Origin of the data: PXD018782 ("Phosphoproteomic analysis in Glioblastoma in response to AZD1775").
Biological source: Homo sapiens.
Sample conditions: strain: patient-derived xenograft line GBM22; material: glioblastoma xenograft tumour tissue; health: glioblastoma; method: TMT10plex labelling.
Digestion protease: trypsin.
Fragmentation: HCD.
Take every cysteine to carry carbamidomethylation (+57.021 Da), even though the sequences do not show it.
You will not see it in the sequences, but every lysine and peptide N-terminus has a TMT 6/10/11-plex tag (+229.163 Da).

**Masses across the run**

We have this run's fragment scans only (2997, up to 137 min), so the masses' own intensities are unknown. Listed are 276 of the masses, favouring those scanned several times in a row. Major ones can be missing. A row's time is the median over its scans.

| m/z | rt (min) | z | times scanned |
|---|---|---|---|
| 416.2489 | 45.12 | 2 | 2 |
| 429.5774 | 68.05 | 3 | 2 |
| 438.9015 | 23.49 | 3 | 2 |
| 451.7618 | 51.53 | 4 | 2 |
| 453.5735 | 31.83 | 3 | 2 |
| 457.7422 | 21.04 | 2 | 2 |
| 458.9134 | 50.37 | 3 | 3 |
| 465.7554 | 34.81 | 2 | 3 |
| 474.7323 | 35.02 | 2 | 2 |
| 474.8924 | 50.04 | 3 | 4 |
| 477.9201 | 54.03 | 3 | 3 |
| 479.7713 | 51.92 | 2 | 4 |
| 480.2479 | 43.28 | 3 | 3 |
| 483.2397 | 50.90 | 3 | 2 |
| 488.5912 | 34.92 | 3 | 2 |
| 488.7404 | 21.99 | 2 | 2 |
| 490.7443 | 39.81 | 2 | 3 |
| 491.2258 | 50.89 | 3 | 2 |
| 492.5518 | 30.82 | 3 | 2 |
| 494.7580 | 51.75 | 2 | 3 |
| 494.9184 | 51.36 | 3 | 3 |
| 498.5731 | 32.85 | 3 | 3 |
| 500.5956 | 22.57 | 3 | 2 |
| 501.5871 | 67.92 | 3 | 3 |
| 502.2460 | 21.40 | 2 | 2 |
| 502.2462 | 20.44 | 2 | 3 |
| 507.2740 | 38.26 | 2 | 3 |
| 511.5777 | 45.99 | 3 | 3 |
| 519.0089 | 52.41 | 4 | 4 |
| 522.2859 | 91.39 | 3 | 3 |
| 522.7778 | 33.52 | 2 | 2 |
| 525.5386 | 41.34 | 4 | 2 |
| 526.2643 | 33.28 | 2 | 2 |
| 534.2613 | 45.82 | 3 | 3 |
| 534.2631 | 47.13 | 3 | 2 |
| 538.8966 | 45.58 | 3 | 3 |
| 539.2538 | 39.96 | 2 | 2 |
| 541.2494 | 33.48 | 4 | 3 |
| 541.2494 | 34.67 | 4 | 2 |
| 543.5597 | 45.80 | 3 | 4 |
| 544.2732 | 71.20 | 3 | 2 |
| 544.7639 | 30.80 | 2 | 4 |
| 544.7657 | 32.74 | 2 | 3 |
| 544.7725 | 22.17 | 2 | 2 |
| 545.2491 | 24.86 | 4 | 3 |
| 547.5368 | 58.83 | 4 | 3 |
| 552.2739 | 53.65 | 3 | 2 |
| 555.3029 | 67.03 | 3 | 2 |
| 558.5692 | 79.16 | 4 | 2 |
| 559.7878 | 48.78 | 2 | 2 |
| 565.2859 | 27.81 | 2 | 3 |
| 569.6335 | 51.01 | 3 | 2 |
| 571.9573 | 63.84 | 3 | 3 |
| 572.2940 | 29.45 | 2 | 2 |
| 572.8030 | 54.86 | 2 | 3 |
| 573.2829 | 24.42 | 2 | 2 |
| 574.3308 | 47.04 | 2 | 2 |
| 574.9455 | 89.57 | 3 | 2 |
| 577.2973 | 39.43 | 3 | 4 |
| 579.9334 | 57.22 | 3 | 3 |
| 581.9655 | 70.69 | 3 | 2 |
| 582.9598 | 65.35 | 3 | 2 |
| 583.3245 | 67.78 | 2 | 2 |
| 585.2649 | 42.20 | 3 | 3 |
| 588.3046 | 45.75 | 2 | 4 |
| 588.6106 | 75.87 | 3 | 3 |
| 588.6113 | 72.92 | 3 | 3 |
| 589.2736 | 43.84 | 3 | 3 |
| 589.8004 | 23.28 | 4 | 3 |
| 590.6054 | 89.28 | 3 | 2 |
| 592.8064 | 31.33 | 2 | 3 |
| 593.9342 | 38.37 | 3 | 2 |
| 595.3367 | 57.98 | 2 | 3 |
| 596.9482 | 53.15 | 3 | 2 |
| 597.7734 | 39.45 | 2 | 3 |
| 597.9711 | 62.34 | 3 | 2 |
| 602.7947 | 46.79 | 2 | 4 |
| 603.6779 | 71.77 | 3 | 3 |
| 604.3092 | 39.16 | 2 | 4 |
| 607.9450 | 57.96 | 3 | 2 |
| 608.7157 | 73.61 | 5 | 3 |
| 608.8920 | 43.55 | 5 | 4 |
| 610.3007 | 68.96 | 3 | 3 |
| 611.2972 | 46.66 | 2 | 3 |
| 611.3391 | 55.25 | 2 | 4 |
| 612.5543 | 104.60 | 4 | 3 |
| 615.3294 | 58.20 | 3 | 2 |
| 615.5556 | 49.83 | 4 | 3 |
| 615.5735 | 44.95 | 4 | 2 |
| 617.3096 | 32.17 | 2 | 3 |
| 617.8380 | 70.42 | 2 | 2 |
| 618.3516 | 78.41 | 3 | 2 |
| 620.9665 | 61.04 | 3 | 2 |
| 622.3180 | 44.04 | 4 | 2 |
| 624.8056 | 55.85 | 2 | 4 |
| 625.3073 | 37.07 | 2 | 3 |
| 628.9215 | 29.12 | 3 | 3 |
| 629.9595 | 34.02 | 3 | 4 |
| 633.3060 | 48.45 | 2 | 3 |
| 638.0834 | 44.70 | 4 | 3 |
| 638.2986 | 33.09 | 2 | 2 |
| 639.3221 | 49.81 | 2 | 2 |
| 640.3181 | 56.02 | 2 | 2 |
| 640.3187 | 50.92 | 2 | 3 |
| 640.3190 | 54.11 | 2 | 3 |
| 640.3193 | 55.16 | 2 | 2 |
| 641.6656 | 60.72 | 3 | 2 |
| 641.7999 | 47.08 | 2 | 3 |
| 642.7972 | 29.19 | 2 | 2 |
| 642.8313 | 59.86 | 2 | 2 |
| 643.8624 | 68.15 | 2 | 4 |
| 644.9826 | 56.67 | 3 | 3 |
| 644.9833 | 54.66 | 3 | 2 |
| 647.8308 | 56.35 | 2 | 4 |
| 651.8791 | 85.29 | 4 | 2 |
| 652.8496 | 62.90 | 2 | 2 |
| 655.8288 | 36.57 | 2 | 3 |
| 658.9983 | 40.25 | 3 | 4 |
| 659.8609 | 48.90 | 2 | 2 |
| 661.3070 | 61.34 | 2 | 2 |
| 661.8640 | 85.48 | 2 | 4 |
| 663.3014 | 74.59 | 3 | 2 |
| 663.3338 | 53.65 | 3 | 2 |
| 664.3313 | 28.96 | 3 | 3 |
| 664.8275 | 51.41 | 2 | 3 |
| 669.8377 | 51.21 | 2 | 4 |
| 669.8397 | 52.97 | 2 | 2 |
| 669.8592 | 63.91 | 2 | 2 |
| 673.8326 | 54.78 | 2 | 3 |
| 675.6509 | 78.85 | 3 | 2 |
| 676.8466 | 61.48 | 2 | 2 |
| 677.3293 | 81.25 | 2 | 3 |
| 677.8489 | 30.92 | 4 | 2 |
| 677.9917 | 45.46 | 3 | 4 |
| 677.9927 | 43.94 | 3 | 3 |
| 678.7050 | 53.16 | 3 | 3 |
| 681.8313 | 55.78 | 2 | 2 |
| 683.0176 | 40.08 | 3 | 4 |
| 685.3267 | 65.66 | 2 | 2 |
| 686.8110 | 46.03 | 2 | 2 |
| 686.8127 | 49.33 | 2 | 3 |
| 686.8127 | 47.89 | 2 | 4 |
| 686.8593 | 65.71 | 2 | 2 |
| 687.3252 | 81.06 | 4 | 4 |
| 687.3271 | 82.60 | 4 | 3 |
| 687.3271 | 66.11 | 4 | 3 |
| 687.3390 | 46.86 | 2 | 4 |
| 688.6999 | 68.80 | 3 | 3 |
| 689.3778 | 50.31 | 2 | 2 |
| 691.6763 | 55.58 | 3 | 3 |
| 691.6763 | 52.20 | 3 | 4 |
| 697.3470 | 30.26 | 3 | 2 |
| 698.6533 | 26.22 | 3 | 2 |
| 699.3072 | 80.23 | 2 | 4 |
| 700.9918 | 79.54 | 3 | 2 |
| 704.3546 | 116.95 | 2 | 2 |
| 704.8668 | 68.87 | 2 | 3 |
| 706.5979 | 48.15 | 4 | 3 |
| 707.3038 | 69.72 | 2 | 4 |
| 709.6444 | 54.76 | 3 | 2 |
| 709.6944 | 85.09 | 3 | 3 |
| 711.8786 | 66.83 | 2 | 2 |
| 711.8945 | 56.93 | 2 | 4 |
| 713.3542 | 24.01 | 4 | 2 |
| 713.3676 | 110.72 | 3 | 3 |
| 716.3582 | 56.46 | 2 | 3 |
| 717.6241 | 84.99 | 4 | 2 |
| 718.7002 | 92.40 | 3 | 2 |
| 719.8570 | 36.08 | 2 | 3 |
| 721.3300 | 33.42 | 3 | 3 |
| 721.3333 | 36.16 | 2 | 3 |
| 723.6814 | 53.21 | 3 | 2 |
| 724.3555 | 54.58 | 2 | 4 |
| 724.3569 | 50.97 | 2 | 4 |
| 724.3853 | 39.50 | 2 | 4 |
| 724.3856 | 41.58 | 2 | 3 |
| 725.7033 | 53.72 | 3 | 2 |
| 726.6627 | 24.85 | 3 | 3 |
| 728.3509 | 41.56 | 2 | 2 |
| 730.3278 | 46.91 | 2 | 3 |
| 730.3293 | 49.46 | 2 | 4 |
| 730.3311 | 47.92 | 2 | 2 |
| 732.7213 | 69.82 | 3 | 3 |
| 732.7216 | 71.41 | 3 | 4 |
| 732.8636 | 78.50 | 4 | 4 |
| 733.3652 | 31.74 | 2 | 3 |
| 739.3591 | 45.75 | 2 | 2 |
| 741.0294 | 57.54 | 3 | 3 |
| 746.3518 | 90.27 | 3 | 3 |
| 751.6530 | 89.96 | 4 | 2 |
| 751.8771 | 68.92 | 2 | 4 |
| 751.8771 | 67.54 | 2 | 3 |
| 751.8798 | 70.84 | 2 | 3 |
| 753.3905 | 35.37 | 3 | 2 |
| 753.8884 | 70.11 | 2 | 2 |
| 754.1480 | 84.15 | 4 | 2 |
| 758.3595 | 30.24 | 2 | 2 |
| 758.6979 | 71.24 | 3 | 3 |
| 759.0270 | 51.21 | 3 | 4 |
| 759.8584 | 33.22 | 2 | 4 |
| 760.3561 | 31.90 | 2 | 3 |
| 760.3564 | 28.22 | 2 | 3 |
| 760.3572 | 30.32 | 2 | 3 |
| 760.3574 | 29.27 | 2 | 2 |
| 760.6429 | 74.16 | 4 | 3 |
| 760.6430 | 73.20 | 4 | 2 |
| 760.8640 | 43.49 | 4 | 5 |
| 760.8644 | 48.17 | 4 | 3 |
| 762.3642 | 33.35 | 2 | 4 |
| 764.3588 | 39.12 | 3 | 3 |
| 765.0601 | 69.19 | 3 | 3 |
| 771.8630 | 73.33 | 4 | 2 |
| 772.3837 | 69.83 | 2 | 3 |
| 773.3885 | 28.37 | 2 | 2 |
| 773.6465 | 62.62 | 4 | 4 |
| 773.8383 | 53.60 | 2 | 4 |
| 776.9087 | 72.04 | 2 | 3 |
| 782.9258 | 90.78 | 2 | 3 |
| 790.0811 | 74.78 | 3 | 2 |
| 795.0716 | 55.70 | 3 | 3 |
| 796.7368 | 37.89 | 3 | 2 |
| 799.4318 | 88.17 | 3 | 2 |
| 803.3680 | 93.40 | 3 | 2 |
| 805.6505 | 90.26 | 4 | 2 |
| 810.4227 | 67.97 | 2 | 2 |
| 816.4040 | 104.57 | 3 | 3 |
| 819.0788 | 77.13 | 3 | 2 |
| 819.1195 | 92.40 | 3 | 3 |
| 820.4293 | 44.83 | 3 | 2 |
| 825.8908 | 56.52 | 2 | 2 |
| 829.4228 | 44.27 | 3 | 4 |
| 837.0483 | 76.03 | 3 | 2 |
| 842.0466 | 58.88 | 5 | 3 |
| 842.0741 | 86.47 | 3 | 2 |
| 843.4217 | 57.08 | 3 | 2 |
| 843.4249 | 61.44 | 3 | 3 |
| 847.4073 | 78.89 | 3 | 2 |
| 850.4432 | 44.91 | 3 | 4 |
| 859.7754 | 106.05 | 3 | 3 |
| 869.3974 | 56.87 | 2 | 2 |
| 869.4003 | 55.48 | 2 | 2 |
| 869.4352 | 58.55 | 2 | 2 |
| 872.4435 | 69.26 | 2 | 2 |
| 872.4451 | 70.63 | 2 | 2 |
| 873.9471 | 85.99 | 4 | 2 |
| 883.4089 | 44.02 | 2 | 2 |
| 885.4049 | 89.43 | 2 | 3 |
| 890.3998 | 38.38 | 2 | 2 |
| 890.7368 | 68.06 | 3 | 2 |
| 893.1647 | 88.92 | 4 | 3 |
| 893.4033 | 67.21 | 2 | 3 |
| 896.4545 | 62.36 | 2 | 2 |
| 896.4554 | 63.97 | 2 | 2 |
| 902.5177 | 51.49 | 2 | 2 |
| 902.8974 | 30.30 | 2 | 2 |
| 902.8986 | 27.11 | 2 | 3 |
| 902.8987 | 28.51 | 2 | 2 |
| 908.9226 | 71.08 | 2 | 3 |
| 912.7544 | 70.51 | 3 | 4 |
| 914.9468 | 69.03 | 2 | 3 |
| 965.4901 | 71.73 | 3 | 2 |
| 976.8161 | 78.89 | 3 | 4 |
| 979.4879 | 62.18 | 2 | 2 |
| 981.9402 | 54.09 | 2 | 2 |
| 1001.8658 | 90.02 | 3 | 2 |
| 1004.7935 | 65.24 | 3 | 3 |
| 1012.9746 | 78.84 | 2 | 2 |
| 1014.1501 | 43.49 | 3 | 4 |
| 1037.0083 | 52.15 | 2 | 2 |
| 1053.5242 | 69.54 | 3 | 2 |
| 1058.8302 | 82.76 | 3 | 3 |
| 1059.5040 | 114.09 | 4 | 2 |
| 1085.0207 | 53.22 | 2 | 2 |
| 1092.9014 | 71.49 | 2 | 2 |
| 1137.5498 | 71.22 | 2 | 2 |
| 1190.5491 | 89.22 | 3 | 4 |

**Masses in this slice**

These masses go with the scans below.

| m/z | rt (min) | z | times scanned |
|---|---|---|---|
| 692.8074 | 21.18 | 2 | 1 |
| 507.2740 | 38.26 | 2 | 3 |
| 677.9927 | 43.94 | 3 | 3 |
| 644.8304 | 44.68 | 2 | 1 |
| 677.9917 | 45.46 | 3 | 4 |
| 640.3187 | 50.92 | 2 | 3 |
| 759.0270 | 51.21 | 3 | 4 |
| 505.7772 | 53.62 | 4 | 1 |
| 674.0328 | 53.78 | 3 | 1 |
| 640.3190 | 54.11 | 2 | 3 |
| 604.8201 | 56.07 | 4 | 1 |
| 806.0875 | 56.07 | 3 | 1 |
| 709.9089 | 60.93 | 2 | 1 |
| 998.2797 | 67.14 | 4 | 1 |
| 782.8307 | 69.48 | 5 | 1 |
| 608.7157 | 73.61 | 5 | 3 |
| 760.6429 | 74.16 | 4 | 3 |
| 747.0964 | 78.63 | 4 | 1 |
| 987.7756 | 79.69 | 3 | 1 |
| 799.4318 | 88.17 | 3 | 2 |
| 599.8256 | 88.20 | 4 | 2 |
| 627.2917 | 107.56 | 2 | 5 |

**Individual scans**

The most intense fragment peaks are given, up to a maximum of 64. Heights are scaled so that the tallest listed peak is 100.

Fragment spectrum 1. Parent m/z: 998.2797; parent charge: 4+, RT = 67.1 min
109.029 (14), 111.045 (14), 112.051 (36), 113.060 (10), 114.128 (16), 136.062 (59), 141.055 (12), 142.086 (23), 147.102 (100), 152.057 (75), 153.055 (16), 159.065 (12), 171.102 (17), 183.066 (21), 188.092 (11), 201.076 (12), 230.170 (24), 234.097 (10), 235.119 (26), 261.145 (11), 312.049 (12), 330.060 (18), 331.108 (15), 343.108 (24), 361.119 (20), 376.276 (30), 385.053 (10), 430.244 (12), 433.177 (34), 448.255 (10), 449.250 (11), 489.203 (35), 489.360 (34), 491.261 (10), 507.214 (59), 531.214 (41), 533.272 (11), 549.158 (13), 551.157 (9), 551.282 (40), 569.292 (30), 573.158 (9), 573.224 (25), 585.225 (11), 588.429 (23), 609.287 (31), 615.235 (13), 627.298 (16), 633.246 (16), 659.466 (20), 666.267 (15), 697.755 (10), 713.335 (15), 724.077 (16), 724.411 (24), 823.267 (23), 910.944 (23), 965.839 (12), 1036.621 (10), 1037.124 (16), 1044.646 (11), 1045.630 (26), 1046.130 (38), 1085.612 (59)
Ion assignments: 376.276 y1 +K, 489.360 y2 +L, 588.429 y3 +V, 659.466 y4 +A, 910.944 y13 2+, 1044.646 b5, 1085.612 b12 2+, 724.077 b12 3+, 230.170 cleaved tag, 724.411 b12 3+ M+1
Possible peptides: {"SEQLKPLKTY[+79.9663]VDPHTY[+79.9663]EDPNQAVLK": "more likely than not", "SEQLKPLKT[+79.9663]YVDPHTY[+79.9663]EDPNQAVLK": "less likely"}
Positional isomers that this scan does not fully resolve.

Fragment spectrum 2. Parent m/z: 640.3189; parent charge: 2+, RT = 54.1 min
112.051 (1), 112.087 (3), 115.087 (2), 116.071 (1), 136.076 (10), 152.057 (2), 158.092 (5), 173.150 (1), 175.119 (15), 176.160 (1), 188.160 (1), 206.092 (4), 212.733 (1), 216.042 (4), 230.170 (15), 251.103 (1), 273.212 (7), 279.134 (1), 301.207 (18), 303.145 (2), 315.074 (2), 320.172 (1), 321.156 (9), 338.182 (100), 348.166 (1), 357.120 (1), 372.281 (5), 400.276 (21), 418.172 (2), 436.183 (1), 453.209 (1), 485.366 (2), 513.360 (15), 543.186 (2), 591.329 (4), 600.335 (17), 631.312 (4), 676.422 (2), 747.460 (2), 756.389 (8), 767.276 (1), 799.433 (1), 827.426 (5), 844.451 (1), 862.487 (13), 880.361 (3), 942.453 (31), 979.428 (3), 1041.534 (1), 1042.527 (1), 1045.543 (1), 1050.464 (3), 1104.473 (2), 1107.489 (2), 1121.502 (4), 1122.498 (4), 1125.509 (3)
Ion assignments: 175.119 y1 +R, 338.182 y2 +Y, 453.209 y3 +D, 767.276 y5 +Y[+79.9663]A, 880.361 y6 +L, 979.428 y7 +V, 301.207 b1 +A, 400.276 b2 +V, 513.360 b3 +L, 756.389 b4 +Y[+79.9663], 827.426 b5 +A, 942.453 b6 +D, 158.092 y1-NH3, 320.172 y2-H2O, 321.156 y2-NH3, 436.183 y3-NH3, 273.212 a1, 372.281 a2, 485.366 a3, 799.433 a5, 591.329 prec-H3PO4 2+, 631.312 prec-H2O 2+, 315.074 Y[+79.9663]A internal, 357.120 LY[+79.9663] internal, 543.186 LY[+79.9663]AD internal, 112.087 Imm-R-NH3, 136.076 Imm-Y, 216.042 Imm-Y(ph), 230.170 cleaved tag
Possible peptides: {"AVLY[+79.9663]ADYR": "almost certain"}

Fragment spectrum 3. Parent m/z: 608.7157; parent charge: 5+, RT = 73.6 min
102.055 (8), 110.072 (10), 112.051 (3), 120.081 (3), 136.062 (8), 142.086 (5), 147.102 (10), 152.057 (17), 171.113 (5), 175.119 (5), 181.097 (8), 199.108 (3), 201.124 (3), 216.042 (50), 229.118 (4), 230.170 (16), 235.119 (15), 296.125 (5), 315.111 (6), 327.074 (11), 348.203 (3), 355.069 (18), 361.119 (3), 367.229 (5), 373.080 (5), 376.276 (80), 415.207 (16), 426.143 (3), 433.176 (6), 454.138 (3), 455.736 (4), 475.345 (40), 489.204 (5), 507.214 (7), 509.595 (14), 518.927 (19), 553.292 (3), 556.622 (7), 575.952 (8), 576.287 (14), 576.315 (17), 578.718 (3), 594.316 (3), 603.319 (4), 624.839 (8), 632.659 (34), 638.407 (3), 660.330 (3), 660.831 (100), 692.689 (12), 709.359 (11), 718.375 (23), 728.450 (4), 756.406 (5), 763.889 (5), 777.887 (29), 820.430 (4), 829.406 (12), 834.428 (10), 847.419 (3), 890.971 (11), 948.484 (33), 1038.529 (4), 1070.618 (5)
Ion assignments: 376.276 y1 +K, 475.345 y2 +V, 718.375 y3 +Y[+79.9663], 847.419 y4 +E, 367.229 b1 +H, 553.292 b3 +GE, 603.319 b8 2+, 660.831 b9 2+ +D, 709.359 b10 2+ +P, 777.887 b11 2+ +H, 518.927 b11 3+, 834.428 b12 2+ +L, 556.622 b12 3+, 890.971 b13 2+ +L, 594.316 b13 3+, 948.484 b14 2+ +D, 632.659 b14 3+, 829.406 y4-H2O, 415.207 y4-H2O 2+, 1038.529 b16-H2O 2+, 171.113 PT-CO internal, 181.097 PT-H2O internal, 199.108 PT internal, 201.124 TV internal, 229.118 LD internal, 235.119 PH internal, 348.203 PHL internal, 355.069 EY[+79.9663]-H2O internal, 373.080 EY[+79.9663] internal, 576.315 PHLLD internal, 102.055 Imm-E, 110.072 Imm-H, 120.081 Imm-F, 216.042 Imm-Y(ph), 230.170 cleaved tag
Possible peptides: {"HGETFTFRDPHLLDPTVEY[+79.9663]VK": "almost certain"}

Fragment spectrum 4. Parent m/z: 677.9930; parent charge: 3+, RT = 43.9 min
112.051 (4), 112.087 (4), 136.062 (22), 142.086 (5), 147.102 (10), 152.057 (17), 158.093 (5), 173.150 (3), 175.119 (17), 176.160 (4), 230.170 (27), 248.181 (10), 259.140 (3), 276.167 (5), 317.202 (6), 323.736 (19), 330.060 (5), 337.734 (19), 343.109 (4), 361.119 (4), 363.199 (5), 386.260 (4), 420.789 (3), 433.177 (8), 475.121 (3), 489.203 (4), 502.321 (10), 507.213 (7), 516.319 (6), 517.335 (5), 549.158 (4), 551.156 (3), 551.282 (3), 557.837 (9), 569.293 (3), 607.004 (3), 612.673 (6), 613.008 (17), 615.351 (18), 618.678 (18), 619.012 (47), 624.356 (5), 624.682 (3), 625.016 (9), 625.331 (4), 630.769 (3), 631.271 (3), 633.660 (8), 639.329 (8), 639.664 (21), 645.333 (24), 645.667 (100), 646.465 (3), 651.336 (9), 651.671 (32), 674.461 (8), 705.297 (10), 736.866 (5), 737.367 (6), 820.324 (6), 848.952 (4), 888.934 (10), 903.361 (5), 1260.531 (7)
Ion assignments: 175.119 y1 +R, 276.167 y2 +T, 363.199 y3 +S, 705.297 y5 +Y[+79.9663]V, 820.324 y6 +D, 317.202 b1 +S, 674.461 b2 +K, 337.734 b2 2+, 386.260 b3 2+ +P, 516.319 b5 2+ +PY, 158.093 y1-NH3, 259.140 y2-NH3, 903.361 y7-H3PO4, 1260.531 y10-H3PO4, 630.769 y10-H3PO4 2+, 557.837 b6-H3PO4 2+, 615.351 b7-H3PO4 2+, 736.866 b8-H3PO4 2+, 646.465 a2, 645.333 prec-H3PO4 3+, 112.087 Imm-R-NH3, 230.170 cleaved tag, 631.271 y10-H3PO4 2+ M+1, 737.367 b8-H3PO4 2+ M+1
Possible peptides: {"SKPPYT[+79.9663]DY[+79.9663]VSTR": "almost certain"}

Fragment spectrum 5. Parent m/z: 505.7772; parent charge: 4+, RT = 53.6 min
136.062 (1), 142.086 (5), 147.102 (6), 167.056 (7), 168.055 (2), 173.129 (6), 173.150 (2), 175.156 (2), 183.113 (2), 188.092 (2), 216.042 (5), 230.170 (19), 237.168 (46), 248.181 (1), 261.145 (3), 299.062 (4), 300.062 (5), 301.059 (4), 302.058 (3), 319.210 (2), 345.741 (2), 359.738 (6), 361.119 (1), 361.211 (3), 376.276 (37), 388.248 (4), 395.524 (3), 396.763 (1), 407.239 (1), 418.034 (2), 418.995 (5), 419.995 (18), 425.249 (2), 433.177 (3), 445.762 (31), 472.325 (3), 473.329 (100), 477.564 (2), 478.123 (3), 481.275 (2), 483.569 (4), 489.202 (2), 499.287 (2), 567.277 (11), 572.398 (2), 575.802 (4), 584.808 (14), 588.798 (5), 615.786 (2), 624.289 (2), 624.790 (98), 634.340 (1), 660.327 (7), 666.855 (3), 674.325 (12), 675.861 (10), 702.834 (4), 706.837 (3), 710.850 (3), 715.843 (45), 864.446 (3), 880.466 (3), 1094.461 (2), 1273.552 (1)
Ion assignments: 376.276 y1 +K, 473.329 y2 +P, 237.168 y2 2+, 572.398 y3 +V, 361.211 b1 +M, 359.738 b2 2+ +K, 388.248 b3 2+ +G, 445.762 b4 2+ +D, 567.277 b5 2+ +Y[+79.9663], 624.790 b6 2+ +D, 674.325 b7 2+ +V, 615.786 b6-H2O 2+, 715.843 b8-H2O 2+, 216.042 Imm-Y(ph), 230.170 cleaved tag
Possible peptides: {"MKGDY[+79.9663]DVTVPK": "almost certain"}

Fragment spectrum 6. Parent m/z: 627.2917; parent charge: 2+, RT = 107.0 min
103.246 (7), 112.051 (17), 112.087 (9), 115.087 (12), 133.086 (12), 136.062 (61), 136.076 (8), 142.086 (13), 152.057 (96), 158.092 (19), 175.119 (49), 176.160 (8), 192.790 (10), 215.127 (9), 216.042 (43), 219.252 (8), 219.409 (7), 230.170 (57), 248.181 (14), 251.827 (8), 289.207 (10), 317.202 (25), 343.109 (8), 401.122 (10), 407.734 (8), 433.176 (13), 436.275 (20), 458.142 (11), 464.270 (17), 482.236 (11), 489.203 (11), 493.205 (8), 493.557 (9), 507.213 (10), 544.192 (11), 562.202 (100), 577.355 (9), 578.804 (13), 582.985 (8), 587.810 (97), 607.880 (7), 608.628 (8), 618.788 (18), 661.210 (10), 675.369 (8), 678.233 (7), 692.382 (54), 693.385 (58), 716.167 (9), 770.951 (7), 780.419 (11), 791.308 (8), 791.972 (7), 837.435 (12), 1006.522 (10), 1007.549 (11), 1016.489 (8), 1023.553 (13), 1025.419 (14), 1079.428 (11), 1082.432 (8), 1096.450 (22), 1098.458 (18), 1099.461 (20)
Ion assignments: 175.119 y1 +R, 562.202 y4 +SGY[+79.9663], 317.202 b1 +S, 464.270 b2 +F, 577.355 b3 +L, 692.382 b4 +D, 158.092 y1-NH3, 401.122 y2-NH3, 458.142 y3-NH3, 544.192 y4-H2O, 289.207 a1, 436.275 a2, 112.087 Imm-R-NH3, 136.076 Imm-Y, 216.042 Imm-Y(ph), 230.170 cleaved tag
Possible peptides: {"SFLDSGY[+79.9663]R": "highly likely"}

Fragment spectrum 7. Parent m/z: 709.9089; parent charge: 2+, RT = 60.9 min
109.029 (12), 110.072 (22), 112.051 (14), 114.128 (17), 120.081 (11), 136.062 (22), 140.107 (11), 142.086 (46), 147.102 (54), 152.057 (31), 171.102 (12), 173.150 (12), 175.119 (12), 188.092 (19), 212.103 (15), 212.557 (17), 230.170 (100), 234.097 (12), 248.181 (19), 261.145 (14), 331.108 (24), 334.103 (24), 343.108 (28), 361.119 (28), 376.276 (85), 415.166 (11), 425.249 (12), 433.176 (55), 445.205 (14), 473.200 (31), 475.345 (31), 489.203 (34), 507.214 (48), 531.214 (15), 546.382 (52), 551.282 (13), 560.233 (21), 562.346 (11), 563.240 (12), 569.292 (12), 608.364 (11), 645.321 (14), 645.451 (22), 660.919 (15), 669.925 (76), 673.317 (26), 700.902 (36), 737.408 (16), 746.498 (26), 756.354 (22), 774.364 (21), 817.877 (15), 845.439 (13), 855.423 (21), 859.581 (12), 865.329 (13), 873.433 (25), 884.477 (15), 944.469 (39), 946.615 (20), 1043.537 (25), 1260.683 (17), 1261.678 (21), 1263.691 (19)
Ion assignments: 376.276 y1 +K, 475.345 y2 +V, 546.382 y3 +A, 645.451 y4 +V, 746.498 y5 +T, 859.581 y6 +L, 946.615 y7 +S, 473.200 b1 +Y[+79.9663], 560.233 b2 +S, 673.317 b3 +L, 774.364 b4 +T, 873.433 b5 +V, 944.469 b6 +A, 1043.537 b7 +V, 756.354 b4-H2O, 855.423 b5-H2O, 445.205 a1, 645.321 a3, 845.439 a5, 660.919 prec-H3PO4 2+, 700.902 prec-H2O 2+, 230.170 cleaved tag
Possible peptides: {"Y[+79.9663]SLTVAVK": "almost certain"}

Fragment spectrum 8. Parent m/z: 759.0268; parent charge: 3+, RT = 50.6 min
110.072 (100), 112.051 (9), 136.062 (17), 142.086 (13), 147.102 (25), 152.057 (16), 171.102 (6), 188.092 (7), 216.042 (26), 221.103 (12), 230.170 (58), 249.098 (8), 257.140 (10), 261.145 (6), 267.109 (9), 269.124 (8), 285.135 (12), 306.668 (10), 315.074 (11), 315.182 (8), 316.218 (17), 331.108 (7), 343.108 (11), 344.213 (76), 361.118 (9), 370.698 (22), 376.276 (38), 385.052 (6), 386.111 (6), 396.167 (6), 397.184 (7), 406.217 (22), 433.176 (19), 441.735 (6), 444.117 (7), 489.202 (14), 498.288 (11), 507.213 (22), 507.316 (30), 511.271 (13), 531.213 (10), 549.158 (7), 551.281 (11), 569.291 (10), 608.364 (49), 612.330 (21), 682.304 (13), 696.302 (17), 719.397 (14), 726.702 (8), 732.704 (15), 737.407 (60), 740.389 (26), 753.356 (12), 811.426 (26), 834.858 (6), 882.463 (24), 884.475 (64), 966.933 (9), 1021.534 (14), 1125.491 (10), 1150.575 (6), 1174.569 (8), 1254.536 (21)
Ion assignments: 376.276 y1 +K, 507.316 y2 +M, 608.364 y3 +T, 737.407 y4 +E, 884.475 y5 +F, 1021.534 y6 +H, 511.271 y6 2+, 1150.575 y7 +E, 344.213 b1 +N, 498.288 b3 +PG, 612.330 b4 +N, 740.389 b5 +Q, 811.426 b6 +A, 882.463 b7 +A, 1125.491 b8 +Y[+79.9663], 1254.536 b9 +E, 696.302 b10 2+ +H, 719.397 y4-H2O, 316.218 a1, 753.356 prec-NH3 3+, 249.098 EH-H2O internal, 257.140 HF-CO internal, 267.109 EH internal, 269.124 PGN internal, 285.135 HF internal, 315.074 AY[+79.9663] internal, 386.111 AAY[+79.9663] internal, 397.184 PGNQ internal, 444.117 AY[+79.9663]E internal, 110.072 Imm-H, 216.042 Imm-Y(ph), 230.170 cleaved tag
Possible peptides: {"NPGNQAAY[+79.9663]EHFETMK": "almost certain"}

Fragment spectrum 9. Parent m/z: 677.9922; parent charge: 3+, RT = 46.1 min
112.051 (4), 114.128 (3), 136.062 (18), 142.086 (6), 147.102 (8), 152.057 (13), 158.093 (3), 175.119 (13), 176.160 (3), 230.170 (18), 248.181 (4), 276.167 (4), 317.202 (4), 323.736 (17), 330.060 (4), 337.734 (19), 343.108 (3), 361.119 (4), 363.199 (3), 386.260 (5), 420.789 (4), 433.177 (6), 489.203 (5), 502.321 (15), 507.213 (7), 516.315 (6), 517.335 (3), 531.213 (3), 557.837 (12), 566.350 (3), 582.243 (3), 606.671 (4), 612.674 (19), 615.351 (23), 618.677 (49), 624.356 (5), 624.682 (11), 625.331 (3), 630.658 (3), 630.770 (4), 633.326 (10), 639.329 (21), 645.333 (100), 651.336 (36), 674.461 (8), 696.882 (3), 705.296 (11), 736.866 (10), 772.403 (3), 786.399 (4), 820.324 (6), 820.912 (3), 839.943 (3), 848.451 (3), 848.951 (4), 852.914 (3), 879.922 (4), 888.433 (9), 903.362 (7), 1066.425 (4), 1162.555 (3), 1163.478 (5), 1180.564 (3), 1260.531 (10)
Same precursor as scan 4, but 2 min later. Shared peaks include scan 4's b2 2+, b3 2+, b5 2+, y1, y2, y3, y5 and y6.
Ion assignments: 175.119 y1 +R, 276.167 y2 +T, 363.199 y3 +S, 705.296 y5 +Y[+79.9663]V, 820.324 y6 +D, 317.202 b1 +S, 674.461 b2 +K, 337.734 b2 2+, 386.260 b3 2+ +P, 516.315 b5 2+ +PY, 158.093 y1-NH3, 903.362 y7-H3PO4, 1066.425 y8-H3PO4, 1163.478 y9-H3PO4, 582.243 y9-H3PO4 2+, 1260.531 y10-H3PO4, 630.770 y10-H3PO4 2+, 557.837 b6-H3PO4 2+, 615.351 b7-H3PO4 2+, 736.866 b8-H3PO4 2+, 786.399 b9-H3PO4 2+, 645.333 prec-H3PO4 3+, 343.108 Y[+79.9663]V internal, 230.170 cleaved tag
Possible peptides: {"SKPPYT[+79.9663]DY[+79.9663]VSTR": "almost certain"}

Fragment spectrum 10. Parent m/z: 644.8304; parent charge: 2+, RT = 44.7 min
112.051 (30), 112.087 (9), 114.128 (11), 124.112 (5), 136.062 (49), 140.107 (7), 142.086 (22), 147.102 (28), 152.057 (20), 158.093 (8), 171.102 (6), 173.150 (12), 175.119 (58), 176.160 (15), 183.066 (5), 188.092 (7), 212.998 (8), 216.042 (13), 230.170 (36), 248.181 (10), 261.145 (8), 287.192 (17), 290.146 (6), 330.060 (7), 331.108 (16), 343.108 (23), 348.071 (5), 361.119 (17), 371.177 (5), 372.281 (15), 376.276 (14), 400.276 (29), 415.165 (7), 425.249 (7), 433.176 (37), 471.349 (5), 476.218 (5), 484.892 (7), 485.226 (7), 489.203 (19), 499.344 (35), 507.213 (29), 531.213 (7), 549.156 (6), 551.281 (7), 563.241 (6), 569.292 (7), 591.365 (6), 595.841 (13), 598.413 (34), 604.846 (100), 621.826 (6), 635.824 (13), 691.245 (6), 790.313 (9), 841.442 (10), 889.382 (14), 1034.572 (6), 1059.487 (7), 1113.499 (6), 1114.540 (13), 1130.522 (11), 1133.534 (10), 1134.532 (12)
Ion assignments: 175.119 y1 +R, 290.146 y2 +D, 691.245 y5 +Y[+79.9663]TG, 790.313 y6 +V, 889.382 y7 +V, 287.192 b1 +G, 400.276 b2 +I, 499.344 b3 +V, 598.413 b4 +V, 841.442 b5 +Y[+79.9663], 1114.540 b8 +TGD, 158.093 y1-NH3, 372.281 a2, 471.349 a3, 595.841 prec-H3PO4 2+, 635.824 prec-H2O 2+, 112.087 Imm-R-NH3, 216.042 Imm-Y(ph), 230.170 cleaved tag
Possible peptides: {"GIVVY[+79.9663]TGDR": "almost certain"}

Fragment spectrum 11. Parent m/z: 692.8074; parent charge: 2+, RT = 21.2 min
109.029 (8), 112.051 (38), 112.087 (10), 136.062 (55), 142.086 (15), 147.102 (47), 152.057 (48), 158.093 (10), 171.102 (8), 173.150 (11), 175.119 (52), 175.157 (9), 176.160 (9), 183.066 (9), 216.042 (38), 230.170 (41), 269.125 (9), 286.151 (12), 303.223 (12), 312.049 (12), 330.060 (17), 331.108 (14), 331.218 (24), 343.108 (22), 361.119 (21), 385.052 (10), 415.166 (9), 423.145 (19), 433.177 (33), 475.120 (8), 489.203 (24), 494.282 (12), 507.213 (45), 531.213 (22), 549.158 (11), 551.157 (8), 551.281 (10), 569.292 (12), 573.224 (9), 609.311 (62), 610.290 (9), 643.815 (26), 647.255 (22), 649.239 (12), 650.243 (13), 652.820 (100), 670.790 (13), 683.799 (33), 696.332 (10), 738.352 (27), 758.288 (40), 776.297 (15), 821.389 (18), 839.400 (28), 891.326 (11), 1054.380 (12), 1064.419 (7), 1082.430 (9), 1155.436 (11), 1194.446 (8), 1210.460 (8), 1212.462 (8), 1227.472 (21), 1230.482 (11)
Ion assignments: 175.119 y1 +R, 647.255 y4 +TY[+79.9663]Q, 776.297 y5 +E, 891.326 y6 +D, 1054.380 y7 +Y, 331.218 b1 +T, 494.282 b2 +Y, 609.311 b3 +D, 738.352 b4 +E, 839.400 b5 +T, 1082.430 b6 +Y[+79.9663], 158.093 y1-NH3, 286.151 y2-NH3, 758.288 y5-H2O, 821.389 b5-H2O, 1064.419 b6-H2O, 303.223 a1, 643.815 prec-H3PO4 2+, 683.799 prec-H2O 2+, 112.087 Imm-R-NH3, 216.042 Imm-Y(ph), 230.170 cleaved tag
Possible peptides: {"TYDETY[+79.9663]QR": "almost certain"}

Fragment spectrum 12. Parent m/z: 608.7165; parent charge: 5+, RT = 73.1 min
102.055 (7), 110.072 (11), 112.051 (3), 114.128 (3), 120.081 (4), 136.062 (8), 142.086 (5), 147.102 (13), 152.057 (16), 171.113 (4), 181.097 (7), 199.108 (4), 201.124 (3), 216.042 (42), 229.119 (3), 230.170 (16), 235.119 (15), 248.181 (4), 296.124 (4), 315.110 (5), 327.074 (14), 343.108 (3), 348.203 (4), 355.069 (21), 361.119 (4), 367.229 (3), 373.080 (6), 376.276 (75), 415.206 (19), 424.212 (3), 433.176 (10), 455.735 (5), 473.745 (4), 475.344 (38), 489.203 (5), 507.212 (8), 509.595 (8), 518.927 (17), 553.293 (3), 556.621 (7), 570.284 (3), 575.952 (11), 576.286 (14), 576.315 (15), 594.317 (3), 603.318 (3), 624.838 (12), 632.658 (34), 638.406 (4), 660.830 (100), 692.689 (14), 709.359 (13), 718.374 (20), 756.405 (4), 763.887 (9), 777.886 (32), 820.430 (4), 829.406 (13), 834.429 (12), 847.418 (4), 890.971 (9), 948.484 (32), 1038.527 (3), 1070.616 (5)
The same precursor as scan 3 and at about the same time. The peaks in common include that scan's b13 2+, b13 3+, b14 2+, b14 3+, y1, y2, y3 and y4.
Ion assignments: 376.276 y1 +K, 475.344 y2 +V, 718.374 y3 +Y[+79.9663], 847.418 y4 +E, 424.212 y4 2+, 473.745 y5 2+ +V, 367.229 b1 +H, 553.293 b3 +GE, 603.318 b8 2+, 660.830 b9 2+ +D, 709.359 b10 2+ +P, 777.886 b11 2+ +H, 518.927 b11 3+, 834.429 b12 2+ +L, 556.621 b12 3+, 890.971 b13 2+ +L, 594.317 b13 3+, 948.484 b14 2+ +D, 632.658 b14 3+, 829.406 y4-H2O, 415.206 y4-H2O 2+, 1038.527 b16-H2O 2+, 171.113 PT-CO internal, 181.097 PT-H2O internal, 199.108 PT internal, 201.124 TV internal, 229.119 LD internal, 235.119 PH internal, 315.110 Y[+79.9663]V-CO internal, 343.108 Y[+79.9663]V internal, 348.203 PHL internal, 355.069 EY[+79.9663]-H2O internal, 373.080 EY[+79.9663] internal, 576.315 PHLLD internal, 102.055 Imm-E, 110.072 Imm-H, 120.081 Imm-F, 216.042 Imm-Y(ph), 230.170 cleaved tag
Possible peptides: {"HGETFTFRDPHLLDPTVEY[+79.9663]VK": "almost certain"}

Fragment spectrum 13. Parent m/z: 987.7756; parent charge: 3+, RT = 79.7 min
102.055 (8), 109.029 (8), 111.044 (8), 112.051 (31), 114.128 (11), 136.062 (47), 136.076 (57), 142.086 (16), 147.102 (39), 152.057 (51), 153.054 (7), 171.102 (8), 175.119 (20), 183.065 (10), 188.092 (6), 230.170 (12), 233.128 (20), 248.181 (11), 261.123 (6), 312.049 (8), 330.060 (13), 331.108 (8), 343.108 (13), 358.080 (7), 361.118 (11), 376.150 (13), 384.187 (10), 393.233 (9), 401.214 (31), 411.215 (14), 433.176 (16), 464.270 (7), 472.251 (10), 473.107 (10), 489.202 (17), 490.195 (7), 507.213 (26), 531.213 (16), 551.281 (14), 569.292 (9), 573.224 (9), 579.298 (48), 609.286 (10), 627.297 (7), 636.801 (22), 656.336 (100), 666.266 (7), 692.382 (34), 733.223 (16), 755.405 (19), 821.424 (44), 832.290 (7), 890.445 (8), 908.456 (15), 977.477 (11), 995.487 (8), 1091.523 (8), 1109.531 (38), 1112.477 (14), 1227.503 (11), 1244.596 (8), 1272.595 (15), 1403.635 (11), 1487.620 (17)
Ion assignments: 175.119 y1 +R, 401.214 y3 +PE, 472.251 y4 +A, 656.336 y6 +PS, 755.405 y7 +V, 1112.477 y9 +NY[+79.9663], 1227.503 y10 +D, 1487.620 y12 +PY, 393.233 b1 +Y, 464.270 b2 +A, 579.298 b3 +D, 692.382 b4 +I, 821.424 b5 +E, 908.456 b6 +S, 995.487 b7 +S, 1109.531 b8 +N, 1272.595 b9 +Y, 1403.635 b10 +M, 384.187 y3-NH3, 890.445 b6-H2O, 977.477 b7-H2O, 1091.523 b8-H2O, 1244.596 a9, 233.128 PY-CO internal, 261.123 PY internal, 343.108 Y[+79.9663]V internal, 358.080 NY[+79.9663] internal, 376.150 PYD internal, 473.107 DNY[+79.9663] internal, 490.195 PYDN internal, 733.223 PYDNY[+79.9663] internal, 832.290 PYDNY[+79.9663]V internal, 102.055 Imm-E, 136.076 Imm-Y, 230.170 cleaved tag
Possible peptides: {"YADIESSNYMAPYDNY[+79.9663]VPSAPER": "highly likely"}

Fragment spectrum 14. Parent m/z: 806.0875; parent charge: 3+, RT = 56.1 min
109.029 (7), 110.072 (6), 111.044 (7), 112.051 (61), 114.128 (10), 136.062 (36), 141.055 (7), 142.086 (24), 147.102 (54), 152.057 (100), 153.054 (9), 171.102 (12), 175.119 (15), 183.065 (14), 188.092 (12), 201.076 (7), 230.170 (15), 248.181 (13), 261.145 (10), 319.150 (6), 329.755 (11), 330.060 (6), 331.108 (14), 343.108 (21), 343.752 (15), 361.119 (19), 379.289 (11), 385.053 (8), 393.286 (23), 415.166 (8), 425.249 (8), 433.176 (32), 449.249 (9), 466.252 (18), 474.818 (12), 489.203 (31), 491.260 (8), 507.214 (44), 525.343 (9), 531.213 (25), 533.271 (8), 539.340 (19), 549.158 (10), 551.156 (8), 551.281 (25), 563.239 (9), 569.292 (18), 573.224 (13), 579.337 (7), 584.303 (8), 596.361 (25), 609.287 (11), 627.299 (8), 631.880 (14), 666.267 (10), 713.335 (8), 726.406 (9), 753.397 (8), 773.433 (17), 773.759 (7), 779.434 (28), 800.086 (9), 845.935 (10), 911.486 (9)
Ion assignments: 175.119 y1 +R, 466.252 y4 +GPH, 579.337 y5 +I, 726.406 y6 +F, 911.486 y8 +GQ, 343.752 b2 2+ +KV, 393.286 b3 2+ +V, 474.818 b4 2+ +Y, 539.340 b5 2+ +E, 596.361 b6 2+ +N, 631.880 b7 2+ +A, 753.397 b8 2+ +Y[+79.9663], 845.935 b10 2+ +GQ, 773.433 prec-H3PO4 3+, 800.086 prec-H2O 3+, 110.072 Imm-H, 230.170 cleaved tag
Possible peptides: {"KVVYENAY[+79.9663]GQFIGPHR": "almost certain"}

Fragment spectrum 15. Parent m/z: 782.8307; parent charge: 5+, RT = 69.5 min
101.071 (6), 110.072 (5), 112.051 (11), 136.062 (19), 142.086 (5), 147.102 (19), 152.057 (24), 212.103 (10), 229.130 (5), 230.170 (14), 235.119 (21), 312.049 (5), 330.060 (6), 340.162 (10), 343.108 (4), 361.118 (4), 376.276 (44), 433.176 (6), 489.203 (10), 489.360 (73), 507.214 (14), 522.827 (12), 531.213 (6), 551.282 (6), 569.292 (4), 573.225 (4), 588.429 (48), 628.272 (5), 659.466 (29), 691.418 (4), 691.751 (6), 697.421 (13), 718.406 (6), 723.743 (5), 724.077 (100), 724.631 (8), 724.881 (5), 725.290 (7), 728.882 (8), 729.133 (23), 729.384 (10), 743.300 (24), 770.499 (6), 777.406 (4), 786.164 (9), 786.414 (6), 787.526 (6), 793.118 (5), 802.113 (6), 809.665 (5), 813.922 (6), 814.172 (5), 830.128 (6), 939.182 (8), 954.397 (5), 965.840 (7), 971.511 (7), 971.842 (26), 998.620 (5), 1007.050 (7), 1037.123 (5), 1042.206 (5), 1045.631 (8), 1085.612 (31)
Ion assignments: 376.276 y1 +K, 489.360 y2 +L, 588.429 y3 +V, 659.466 y4 +A, 787.526 y5 +Q, 998.620 y7 +PN, 522.827 b5 2+, 1085.612 b12 2+, 724.077 b12 3+, 802.113 b14 3+ +PH, 971.511 b18 3+, 770.499 y5-NH3, 813.922 y12-NH3 2+, 212.103 PN internal, 235.119 PH internal, 340.162 PNQ internal, 343.108 Y[+79.9663]V internal, 628.272 PHTYE internal, 743.300 PHTYED internal, 101.071 Imm-Q, 110.072 Imm-H, 230.170 cleaved tag
Possible peptides: {"SEQLKPLKTY[+79.9663]VDPHTYEDPNQAVLK": "more likely than not", "SEQLKPLKTYVDPHTY[+79.9663]EDPNQAVLK": "less likely"}
Positional isomers that this scan does not fully resolve.

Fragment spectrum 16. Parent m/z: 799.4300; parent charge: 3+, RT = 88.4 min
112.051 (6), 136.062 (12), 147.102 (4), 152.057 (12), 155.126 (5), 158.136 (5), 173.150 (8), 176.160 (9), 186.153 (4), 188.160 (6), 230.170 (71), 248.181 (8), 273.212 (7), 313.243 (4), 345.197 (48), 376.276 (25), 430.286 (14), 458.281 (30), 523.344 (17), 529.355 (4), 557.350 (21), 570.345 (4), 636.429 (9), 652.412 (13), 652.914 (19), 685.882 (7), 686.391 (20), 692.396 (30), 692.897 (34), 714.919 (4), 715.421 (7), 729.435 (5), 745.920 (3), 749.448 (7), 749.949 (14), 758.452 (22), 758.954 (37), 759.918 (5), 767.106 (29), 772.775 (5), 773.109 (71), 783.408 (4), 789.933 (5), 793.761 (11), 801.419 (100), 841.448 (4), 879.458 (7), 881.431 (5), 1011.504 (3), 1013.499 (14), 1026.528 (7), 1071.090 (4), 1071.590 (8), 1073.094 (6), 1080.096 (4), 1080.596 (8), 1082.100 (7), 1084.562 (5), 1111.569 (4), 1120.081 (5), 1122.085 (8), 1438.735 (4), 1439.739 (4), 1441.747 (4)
Ion assignments: 376.276 y1 +K, 523.344 y2 +F, 636.429 y3 +I, 879.458 y4 +Y[+79.9663], 1026.528 y5 +F, 692.396 y6 2+ +K, 345.197 b1 +D, 458.281 b2 +I, 557.350 b3 +V, 686.391 b4 +E, 801.419 b5 +D, 1013.499 b7 +PD, 685.882 b8 2+ +K, 783.408 b5-H2O, 430.286 a2, 529.355 a3, 793.761 prec-NH3 3+, 570.345 PDK internal, 230.170 cleaved tag, 692.897 y6 2+ M+1
Possible peptides: {"DIVEDPDKFY[+79.9663]IFK": "almost certain"}

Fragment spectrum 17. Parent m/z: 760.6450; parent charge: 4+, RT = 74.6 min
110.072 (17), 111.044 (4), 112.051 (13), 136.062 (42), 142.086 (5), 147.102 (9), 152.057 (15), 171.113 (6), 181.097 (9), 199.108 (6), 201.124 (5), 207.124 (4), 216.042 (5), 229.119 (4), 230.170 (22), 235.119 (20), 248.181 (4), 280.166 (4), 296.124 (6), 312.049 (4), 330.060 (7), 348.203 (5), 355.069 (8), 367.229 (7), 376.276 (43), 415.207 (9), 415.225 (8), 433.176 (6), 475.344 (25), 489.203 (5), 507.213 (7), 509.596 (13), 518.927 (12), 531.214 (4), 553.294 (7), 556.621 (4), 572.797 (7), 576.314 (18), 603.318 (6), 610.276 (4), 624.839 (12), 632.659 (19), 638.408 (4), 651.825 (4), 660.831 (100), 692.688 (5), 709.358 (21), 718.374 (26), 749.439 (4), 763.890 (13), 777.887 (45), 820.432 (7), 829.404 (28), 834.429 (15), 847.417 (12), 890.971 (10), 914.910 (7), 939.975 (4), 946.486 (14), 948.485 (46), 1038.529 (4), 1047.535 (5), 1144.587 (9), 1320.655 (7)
The same neutral mass as scan 12, at another charge. The peaks in common include that scan's b12 3+, b13 2+, b14 2+, b14 3+, y1, y2, y3 and y4.
Ion assignments: 376.276 y1 +K, 475.344 y2 +V, 718.374 y3 +Y[+79.9663], 847.417 y4 +E, 946.486 y5 +V, 1047.535 y6 +T, 1144.587 y7 +P, 572.797 y7 2+, 367.229 b1 +H, 553.294 b3 +GE, 603.318 b8 2+, 1320.655 b9 +D, 660.831 b9 2+, 709.358 b10 2+ +P, 777.887 b11 2+ +H, 518.927 b11 3+, 834.429 b12 2+ +L, 556.621 b12 3+, 890.971 b13 2+ +L, 948.485 b14 2+ +D, 632.659 b14 3+, 829.404 y4-H2O, 415.207 y4-H2O 2+, 651.825 b9-H2O 2+, 939.975 b14-NH3 2+, 1038.529 b16-H2O 2+, 171.113 PT-CO internal, 181.097 PT-H2O internal, 199.108 PT internal, 201.124 TV internal, 207.124 PH-CO internal, 229.119 LD internal, 235.119 PH internal, 348.203 PHL internal, 576.314 PHLLD internal, 110.072 Imm-H, 216.042 Imm-Y(ph), 230.170 cleaved tag
Possible peptides: {"HGETFTFRDPHLLDPTVEY[+79.9663]VK": "almost certain"}

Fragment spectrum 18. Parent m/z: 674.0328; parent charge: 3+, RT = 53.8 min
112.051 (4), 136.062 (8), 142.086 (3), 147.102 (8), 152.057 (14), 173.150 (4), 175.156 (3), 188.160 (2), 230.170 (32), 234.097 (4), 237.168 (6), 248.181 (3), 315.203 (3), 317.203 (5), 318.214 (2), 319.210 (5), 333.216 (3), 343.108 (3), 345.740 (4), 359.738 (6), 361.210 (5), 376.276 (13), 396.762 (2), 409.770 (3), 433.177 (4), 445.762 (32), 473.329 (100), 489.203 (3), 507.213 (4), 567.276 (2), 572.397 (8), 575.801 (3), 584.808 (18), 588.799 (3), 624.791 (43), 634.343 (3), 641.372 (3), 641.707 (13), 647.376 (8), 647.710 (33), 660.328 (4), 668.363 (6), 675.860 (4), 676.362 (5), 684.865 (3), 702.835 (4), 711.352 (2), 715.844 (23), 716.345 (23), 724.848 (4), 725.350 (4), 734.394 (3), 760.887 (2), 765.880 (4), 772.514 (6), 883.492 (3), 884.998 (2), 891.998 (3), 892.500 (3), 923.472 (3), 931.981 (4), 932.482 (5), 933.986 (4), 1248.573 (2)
The same neutral mass as scan 5, in a different charge state and at about the same time. The peaks in common include scan 5's b2 2+, b4 2+, b5 2+, b6 2+, y1, y2, y2 2+ and y3.
Ion assignments: 376.276 y1 +K, 473.329 y2 +P, 237.168 y2 2+, 572.397 y3 +V, 772.514 y5 +VT, 361.210 b1 +M, 359.738 b2 2+ +K, 445.762 b4 2+ +GD, 567.276 b5 2+ +Y[+79.9663], 1248.573 b6 +D, 624.791 b6 2+, 724.848 b8 2+ +VT, 715.844 b8-H2O 2+, 333.216 a1, 641.372 prec-H3PO4 3+, 668.363 prec-NH3 3+, 230.170 cleaved tag, 716.345 b8-H2O 2+ M+1, 725.350 b8 2+ M+1
Possible peptides: {"MKGDY[+79.9663]DVTVPK": "almost certain"}

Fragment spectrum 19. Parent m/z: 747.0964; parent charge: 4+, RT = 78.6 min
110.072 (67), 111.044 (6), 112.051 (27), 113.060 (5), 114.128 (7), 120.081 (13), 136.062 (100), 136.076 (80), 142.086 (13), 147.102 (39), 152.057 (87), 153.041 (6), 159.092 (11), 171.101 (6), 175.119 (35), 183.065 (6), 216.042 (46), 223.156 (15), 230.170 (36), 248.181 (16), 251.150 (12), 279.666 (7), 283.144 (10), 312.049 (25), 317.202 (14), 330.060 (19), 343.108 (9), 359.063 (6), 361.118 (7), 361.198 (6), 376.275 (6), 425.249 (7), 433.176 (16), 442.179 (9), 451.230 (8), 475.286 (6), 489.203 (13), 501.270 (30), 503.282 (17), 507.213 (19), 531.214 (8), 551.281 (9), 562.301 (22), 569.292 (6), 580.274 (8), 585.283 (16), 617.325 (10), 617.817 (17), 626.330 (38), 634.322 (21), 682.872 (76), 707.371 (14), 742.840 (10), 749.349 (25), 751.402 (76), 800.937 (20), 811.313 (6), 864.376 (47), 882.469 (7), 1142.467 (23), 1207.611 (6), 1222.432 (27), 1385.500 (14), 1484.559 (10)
Ion assignments: 175.119 y1 +R, 451.230 y3 +FE, 580.274 y4 +E, 562.301 y7 2+ +GKE, 626.330 y8 2+ +Q, 682.872 y9 2+ +L, 751.402 y10 2+ +H, 501.270 y10 3+, 800.937 y11 2+ +V, 882.469 y12 2+ +Y, 317.202 b1 +S, 503.282 b2 +W, 634.322 b3 +M, 749.349 b4 +D, 864.376 b5 +D, 1222.432 b7 +Y[+79.9663]D, 1385.500 b8 +Y, 1484.559 b9 +V, 811.313 b10 2+ +H, 617.325 y8-H2O 2+, 617.817 y8-NH3 2+, 475.286 a2, 742.840 prec-NH3 4+, 223.156 HL-CO internal, 251.150 HL internal, 359.063 DY[+79.9663] internal, 110.072 Imm-H, 120.081 Imm-F, 136.076 Imm-Y, 159.092 Imm-W, 216.042 Imm-Y(ph), 230.170 cleaved tag
Possible peptides: {"SWMDDY[+79.9663]DYVHLQGKEEFER": "highly likely", "SWMDDYDY[+79.9663]VHLQGKEEFER": "less likely"}
Positional isomers that this scan does not fully resolve.

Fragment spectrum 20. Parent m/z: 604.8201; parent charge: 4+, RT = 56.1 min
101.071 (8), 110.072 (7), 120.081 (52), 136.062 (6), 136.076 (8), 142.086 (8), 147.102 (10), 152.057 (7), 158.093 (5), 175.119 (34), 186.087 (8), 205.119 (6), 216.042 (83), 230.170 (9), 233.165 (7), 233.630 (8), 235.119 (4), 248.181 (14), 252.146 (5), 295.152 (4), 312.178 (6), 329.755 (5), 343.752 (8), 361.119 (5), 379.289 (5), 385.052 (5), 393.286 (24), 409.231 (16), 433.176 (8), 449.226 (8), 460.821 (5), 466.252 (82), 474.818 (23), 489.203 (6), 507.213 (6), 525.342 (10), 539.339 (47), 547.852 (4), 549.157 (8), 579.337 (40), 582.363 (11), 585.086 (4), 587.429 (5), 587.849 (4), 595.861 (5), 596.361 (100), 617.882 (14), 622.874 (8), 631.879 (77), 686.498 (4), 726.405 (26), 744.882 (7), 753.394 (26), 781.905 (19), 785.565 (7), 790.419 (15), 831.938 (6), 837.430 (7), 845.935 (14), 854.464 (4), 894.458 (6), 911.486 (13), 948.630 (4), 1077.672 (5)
Same neutral mass as scan 14, in a different charge state and at about the same time. Recurring here: scan 14's b7 2+, b8 2+, b10 2+, y1, y4, y5, y6 and y8.
Ion assignments: 175.119 y1 +R, 312.178 y2 +H, 409.231 y3 +P, 205.119 y3 2+, 466.252 y4 +G, 233.630 y4 2+, 579.337 y5 +I, 726.405 y6 +F, 854.464 y7 +Q, 911.486 y8 +G, 587.429 b1 +K, 686.498 b2 +V, 343.752 b2 2+, 785.565 b3 +V, 393.286 b3 2+, 948.630 b4 +Y, 474.818 b4 2+, 1077.672 b5 +E, 539.339 b5 2+, 596.361 b6 2+ +N, 631.879 b7 2+ +A, 753.394 b8 2+ +Y[+79.9663], 781.905 b9 2+ +G, 845.935 b10 2+ +Q, 158.093 y1-NH3, 295.152 y2-NH3, 449.226 y4-NH3, 837.430 y7-NH3, 894.458 y8-NH3, 587.849 b6-NH3 2+, 622.874 b7-H2O 2+, 744.882 b8-NH3 2+, 186.087 NA internal, 235.119 PH internal, 101.071 Imm-Q, 110.072 Imm-H, 120.081 Imm-F, 136.076 Imm-Y, 216.042 Imm-Y(ph), 230.170 cleaved tag
Possible peptides: {"KVVYENAY[+79.9663]GQFIGPHR": "almost certain"}

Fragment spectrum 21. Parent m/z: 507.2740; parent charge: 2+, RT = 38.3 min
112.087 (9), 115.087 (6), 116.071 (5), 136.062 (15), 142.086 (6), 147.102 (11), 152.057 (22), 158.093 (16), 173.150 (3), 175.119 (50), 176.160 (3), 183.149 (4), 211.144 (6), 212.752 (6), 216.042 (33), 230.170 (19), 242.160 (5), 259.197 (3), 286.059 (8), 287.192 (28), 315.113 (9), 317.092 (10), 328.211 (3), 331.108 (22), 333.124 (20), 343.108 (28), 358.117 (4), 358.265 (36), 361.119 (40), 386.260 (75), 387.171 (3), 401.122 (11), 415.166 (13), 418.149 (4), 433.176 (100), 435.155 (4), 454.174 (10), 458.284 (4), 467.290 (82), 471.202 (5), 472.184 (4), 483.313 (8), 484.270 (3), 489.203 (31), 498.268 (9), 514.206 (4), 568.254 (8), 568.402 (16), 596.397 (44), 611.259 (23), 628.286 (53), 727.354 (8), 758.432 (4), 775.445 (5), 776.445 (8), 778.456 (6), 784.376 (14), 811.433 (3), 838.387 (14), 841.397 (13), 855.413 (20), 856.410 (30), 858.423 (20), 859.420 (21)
Ion assignments: -
Possible peptides: none found

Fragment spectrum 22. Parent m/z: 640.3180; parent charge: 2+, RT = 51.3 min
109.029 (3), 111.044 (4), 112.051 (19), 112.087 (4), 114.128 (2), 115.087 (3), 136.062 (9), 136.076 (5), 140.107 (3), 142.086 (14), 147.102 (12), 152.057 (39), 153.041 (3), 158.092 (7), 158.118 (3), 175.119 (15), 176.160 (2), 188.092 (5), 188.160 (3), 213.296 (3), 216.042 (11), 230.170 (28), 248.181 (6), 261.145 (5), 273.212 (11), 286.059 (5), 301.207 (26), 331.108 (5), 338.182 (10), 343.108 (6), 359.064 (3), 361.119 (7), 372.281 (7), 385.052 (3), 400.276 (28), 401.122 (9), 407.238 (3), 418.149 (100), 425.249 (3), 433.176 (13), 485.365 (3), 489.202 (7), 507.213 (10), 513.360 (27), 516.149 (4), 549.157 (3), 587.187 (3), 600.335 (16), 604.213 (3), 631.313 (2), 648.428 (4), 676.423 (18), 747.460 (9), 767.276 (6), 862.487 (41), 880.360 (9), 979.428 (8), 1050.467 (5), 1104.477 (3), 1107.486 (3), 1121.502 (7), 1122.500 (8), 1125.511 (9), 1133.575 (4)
The same precursor as scan 2, but 3 min earlier. A modification may sit on another residue here, which would move the fragments between the two sites. The peaks in common include that scan's b1, b2, b3, y1, y5, y6 and y7.
Ion assignments: 175.119 y1 +R, 418.149 y2 +Y[+79.9663], 604.213 y4 +AD, 767.276 y5 +Y, 880.360 y6 +L, 979.428 y7 +V, 301.207 b1 +A, 400.276 b2 +V, 513.360 b3 +L, 676.423 b4 +Y, 747.460 b5 +A, 862.487 b6 +D, 158.092 y1-NH3, 401.122 y2-NH3, 516.149 y3-NH3, 587.187 y4-NH3, 273.212 a1, 372.281 a2, 485.365 a3, 648.428 a4, 631.313 prec-H2O 2+, 359.064 DY[+79.9663] internal, 112.087 Imm-R-NH3, 136.076 Imm-Y, 216.042 Imm-Y(ph), 230.170 cleaved tag
Possible peptides: {"AVLYADY[+79.9663]R": "almost certain"}

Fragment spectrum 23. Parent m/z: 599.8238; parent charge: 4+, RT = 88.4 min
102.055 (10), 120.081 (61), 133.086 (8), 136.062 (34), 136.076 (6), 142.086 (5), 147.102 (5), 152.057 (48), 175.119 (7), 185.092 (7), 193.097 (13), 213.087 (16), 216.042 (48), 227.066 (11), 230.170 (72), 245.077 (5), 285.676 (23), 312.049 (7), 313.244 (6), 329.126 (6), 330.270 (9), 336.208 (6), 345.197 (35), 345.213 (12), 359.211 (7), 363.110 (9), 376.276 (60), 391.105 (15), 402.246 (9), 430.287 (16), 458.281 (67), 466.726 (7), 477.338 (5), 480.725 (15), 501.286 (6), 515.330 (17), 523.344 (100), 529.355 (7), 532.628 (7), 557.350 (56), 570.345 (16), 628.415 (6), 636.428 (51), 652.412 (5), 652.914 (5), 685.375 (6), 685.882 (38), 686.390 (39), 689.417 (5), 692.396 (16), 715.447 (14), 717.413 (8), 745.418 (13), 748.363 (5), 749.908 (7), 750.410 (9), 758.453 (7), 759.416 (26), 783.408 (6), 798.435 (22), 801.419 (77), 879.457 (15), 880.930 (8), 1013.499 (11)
Same neutral mass as scan 16, in a different charge state and at about the same time. The peaks in common include that scan's b5, b7, b8 2+, y1, y2, y3, y4 and y6 2+.
Ion assignments: 376.276 y1 +K, 523.344 y2 +F, 636.428 y3 +I, 879.457 y4 +Y[+79.9663], 692.396 y6 2+ +KF, 749.908 y7 2+ +D, 798.435 y8 2+ +P, 532.628 y8 3+, 345.197 b1 +D, 458.281 b2 +I, 557.350 b3 +V, 686.390 b4 +E, 801.419 b5 +D, 1013.499 b7 +PD, 685.882 b8 2+ +K, 759.416 b9 2+ +F, 880.930 b10 2+ +Y[+79.9663], 783.408 b5-H2O, 750.410 b9-H2O 2+, 430.287 a2, 529.355 a3, 185.092 DP-CO internal, 213.087 DP internal, 227.066 ED-H2O internal, 245.077 ED internal, 363.110 FY[+79.9663]-CO internal, 391.105 FY[+79.9663] internal, 570.345 PDK internal, 685.375 DPDK internal, 717.413 PDKF internal, 748.363 KFY[+79.9663] internal, 102.055 Imm-E, 120.081 Imm-F, 136.076 Imm-Y, 216.042 Imm-Y(ph), 230.170 cleaved tag
Possible peptides: {"DIVEDPDKFY[+79.9663]IFK": "almost certain"}

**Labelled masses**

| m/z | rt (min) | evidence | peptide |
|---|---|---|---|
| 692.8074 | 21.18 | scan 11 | TYDETY[+79.9663]QR |
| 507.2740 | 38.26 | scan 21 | unknown |
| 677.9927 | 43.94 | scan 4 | SKPPYT[+79.9663]DY[+79.9663]VSTR |
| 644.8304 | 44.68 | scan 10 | GIVVY[+79.9663]TGDR |
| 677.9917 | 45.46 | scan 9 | SKPPYT[+79.9663]DY[+79.9663]VSTR |
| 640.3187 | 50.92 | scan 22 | AVLYADY[+79.9663]R |
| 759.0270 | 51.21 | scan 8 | NPGNQAAY[+79.9663]EHFETMK |
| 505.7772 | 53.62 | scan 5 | MKGDY[+79.9663]DVTVPK |
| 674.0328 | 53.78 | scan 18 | MKGDY[+79.9663]DVTVPK |
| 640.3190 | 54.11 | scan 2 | AVLY[+79.9663]ADYR |
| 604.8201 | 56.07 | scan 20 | KVVYENAY[+79.9663]GQFIGPHR |
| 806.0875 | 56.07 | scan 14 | KVVYENAY[+79.9663]GQFIGPHR |
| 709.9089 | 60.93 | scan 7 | Y[+79.9663]SLTVAVK |
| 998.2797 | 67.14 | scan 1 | SEQLKPLKTY[+79.9663]VDPHTY[+79.9663]EDPNQAVLK (site uncertain) |
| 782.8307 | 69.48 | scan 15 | SEQLKPLKTY[+79.9663]VDPHTYEDPNQAVLK (site uncertain) |
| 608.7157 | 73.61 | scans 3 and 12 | HGETFTFRDPHLLDPTVEY[+79.9663]VK |
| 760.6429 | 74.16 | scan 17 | HGETFTFRDPHLLDPTVEY[+79.9663]VK |
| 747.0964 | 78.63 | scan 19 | SWMDDY[+79.9663]DYVHLQGKEEFER (site uncertain) |
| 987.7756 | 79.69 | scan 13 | YADIESSNYMAPYDNY[+79.9663]VPSAPER |
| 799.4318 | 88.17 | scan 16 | DIVEDPDKFY[+79.9663]IFK |
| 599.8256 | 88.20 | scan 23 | DIVEDPDKFY[+79.9663]IFK |
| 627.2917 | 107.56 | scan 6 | SFLDSGY[+79.9663]R |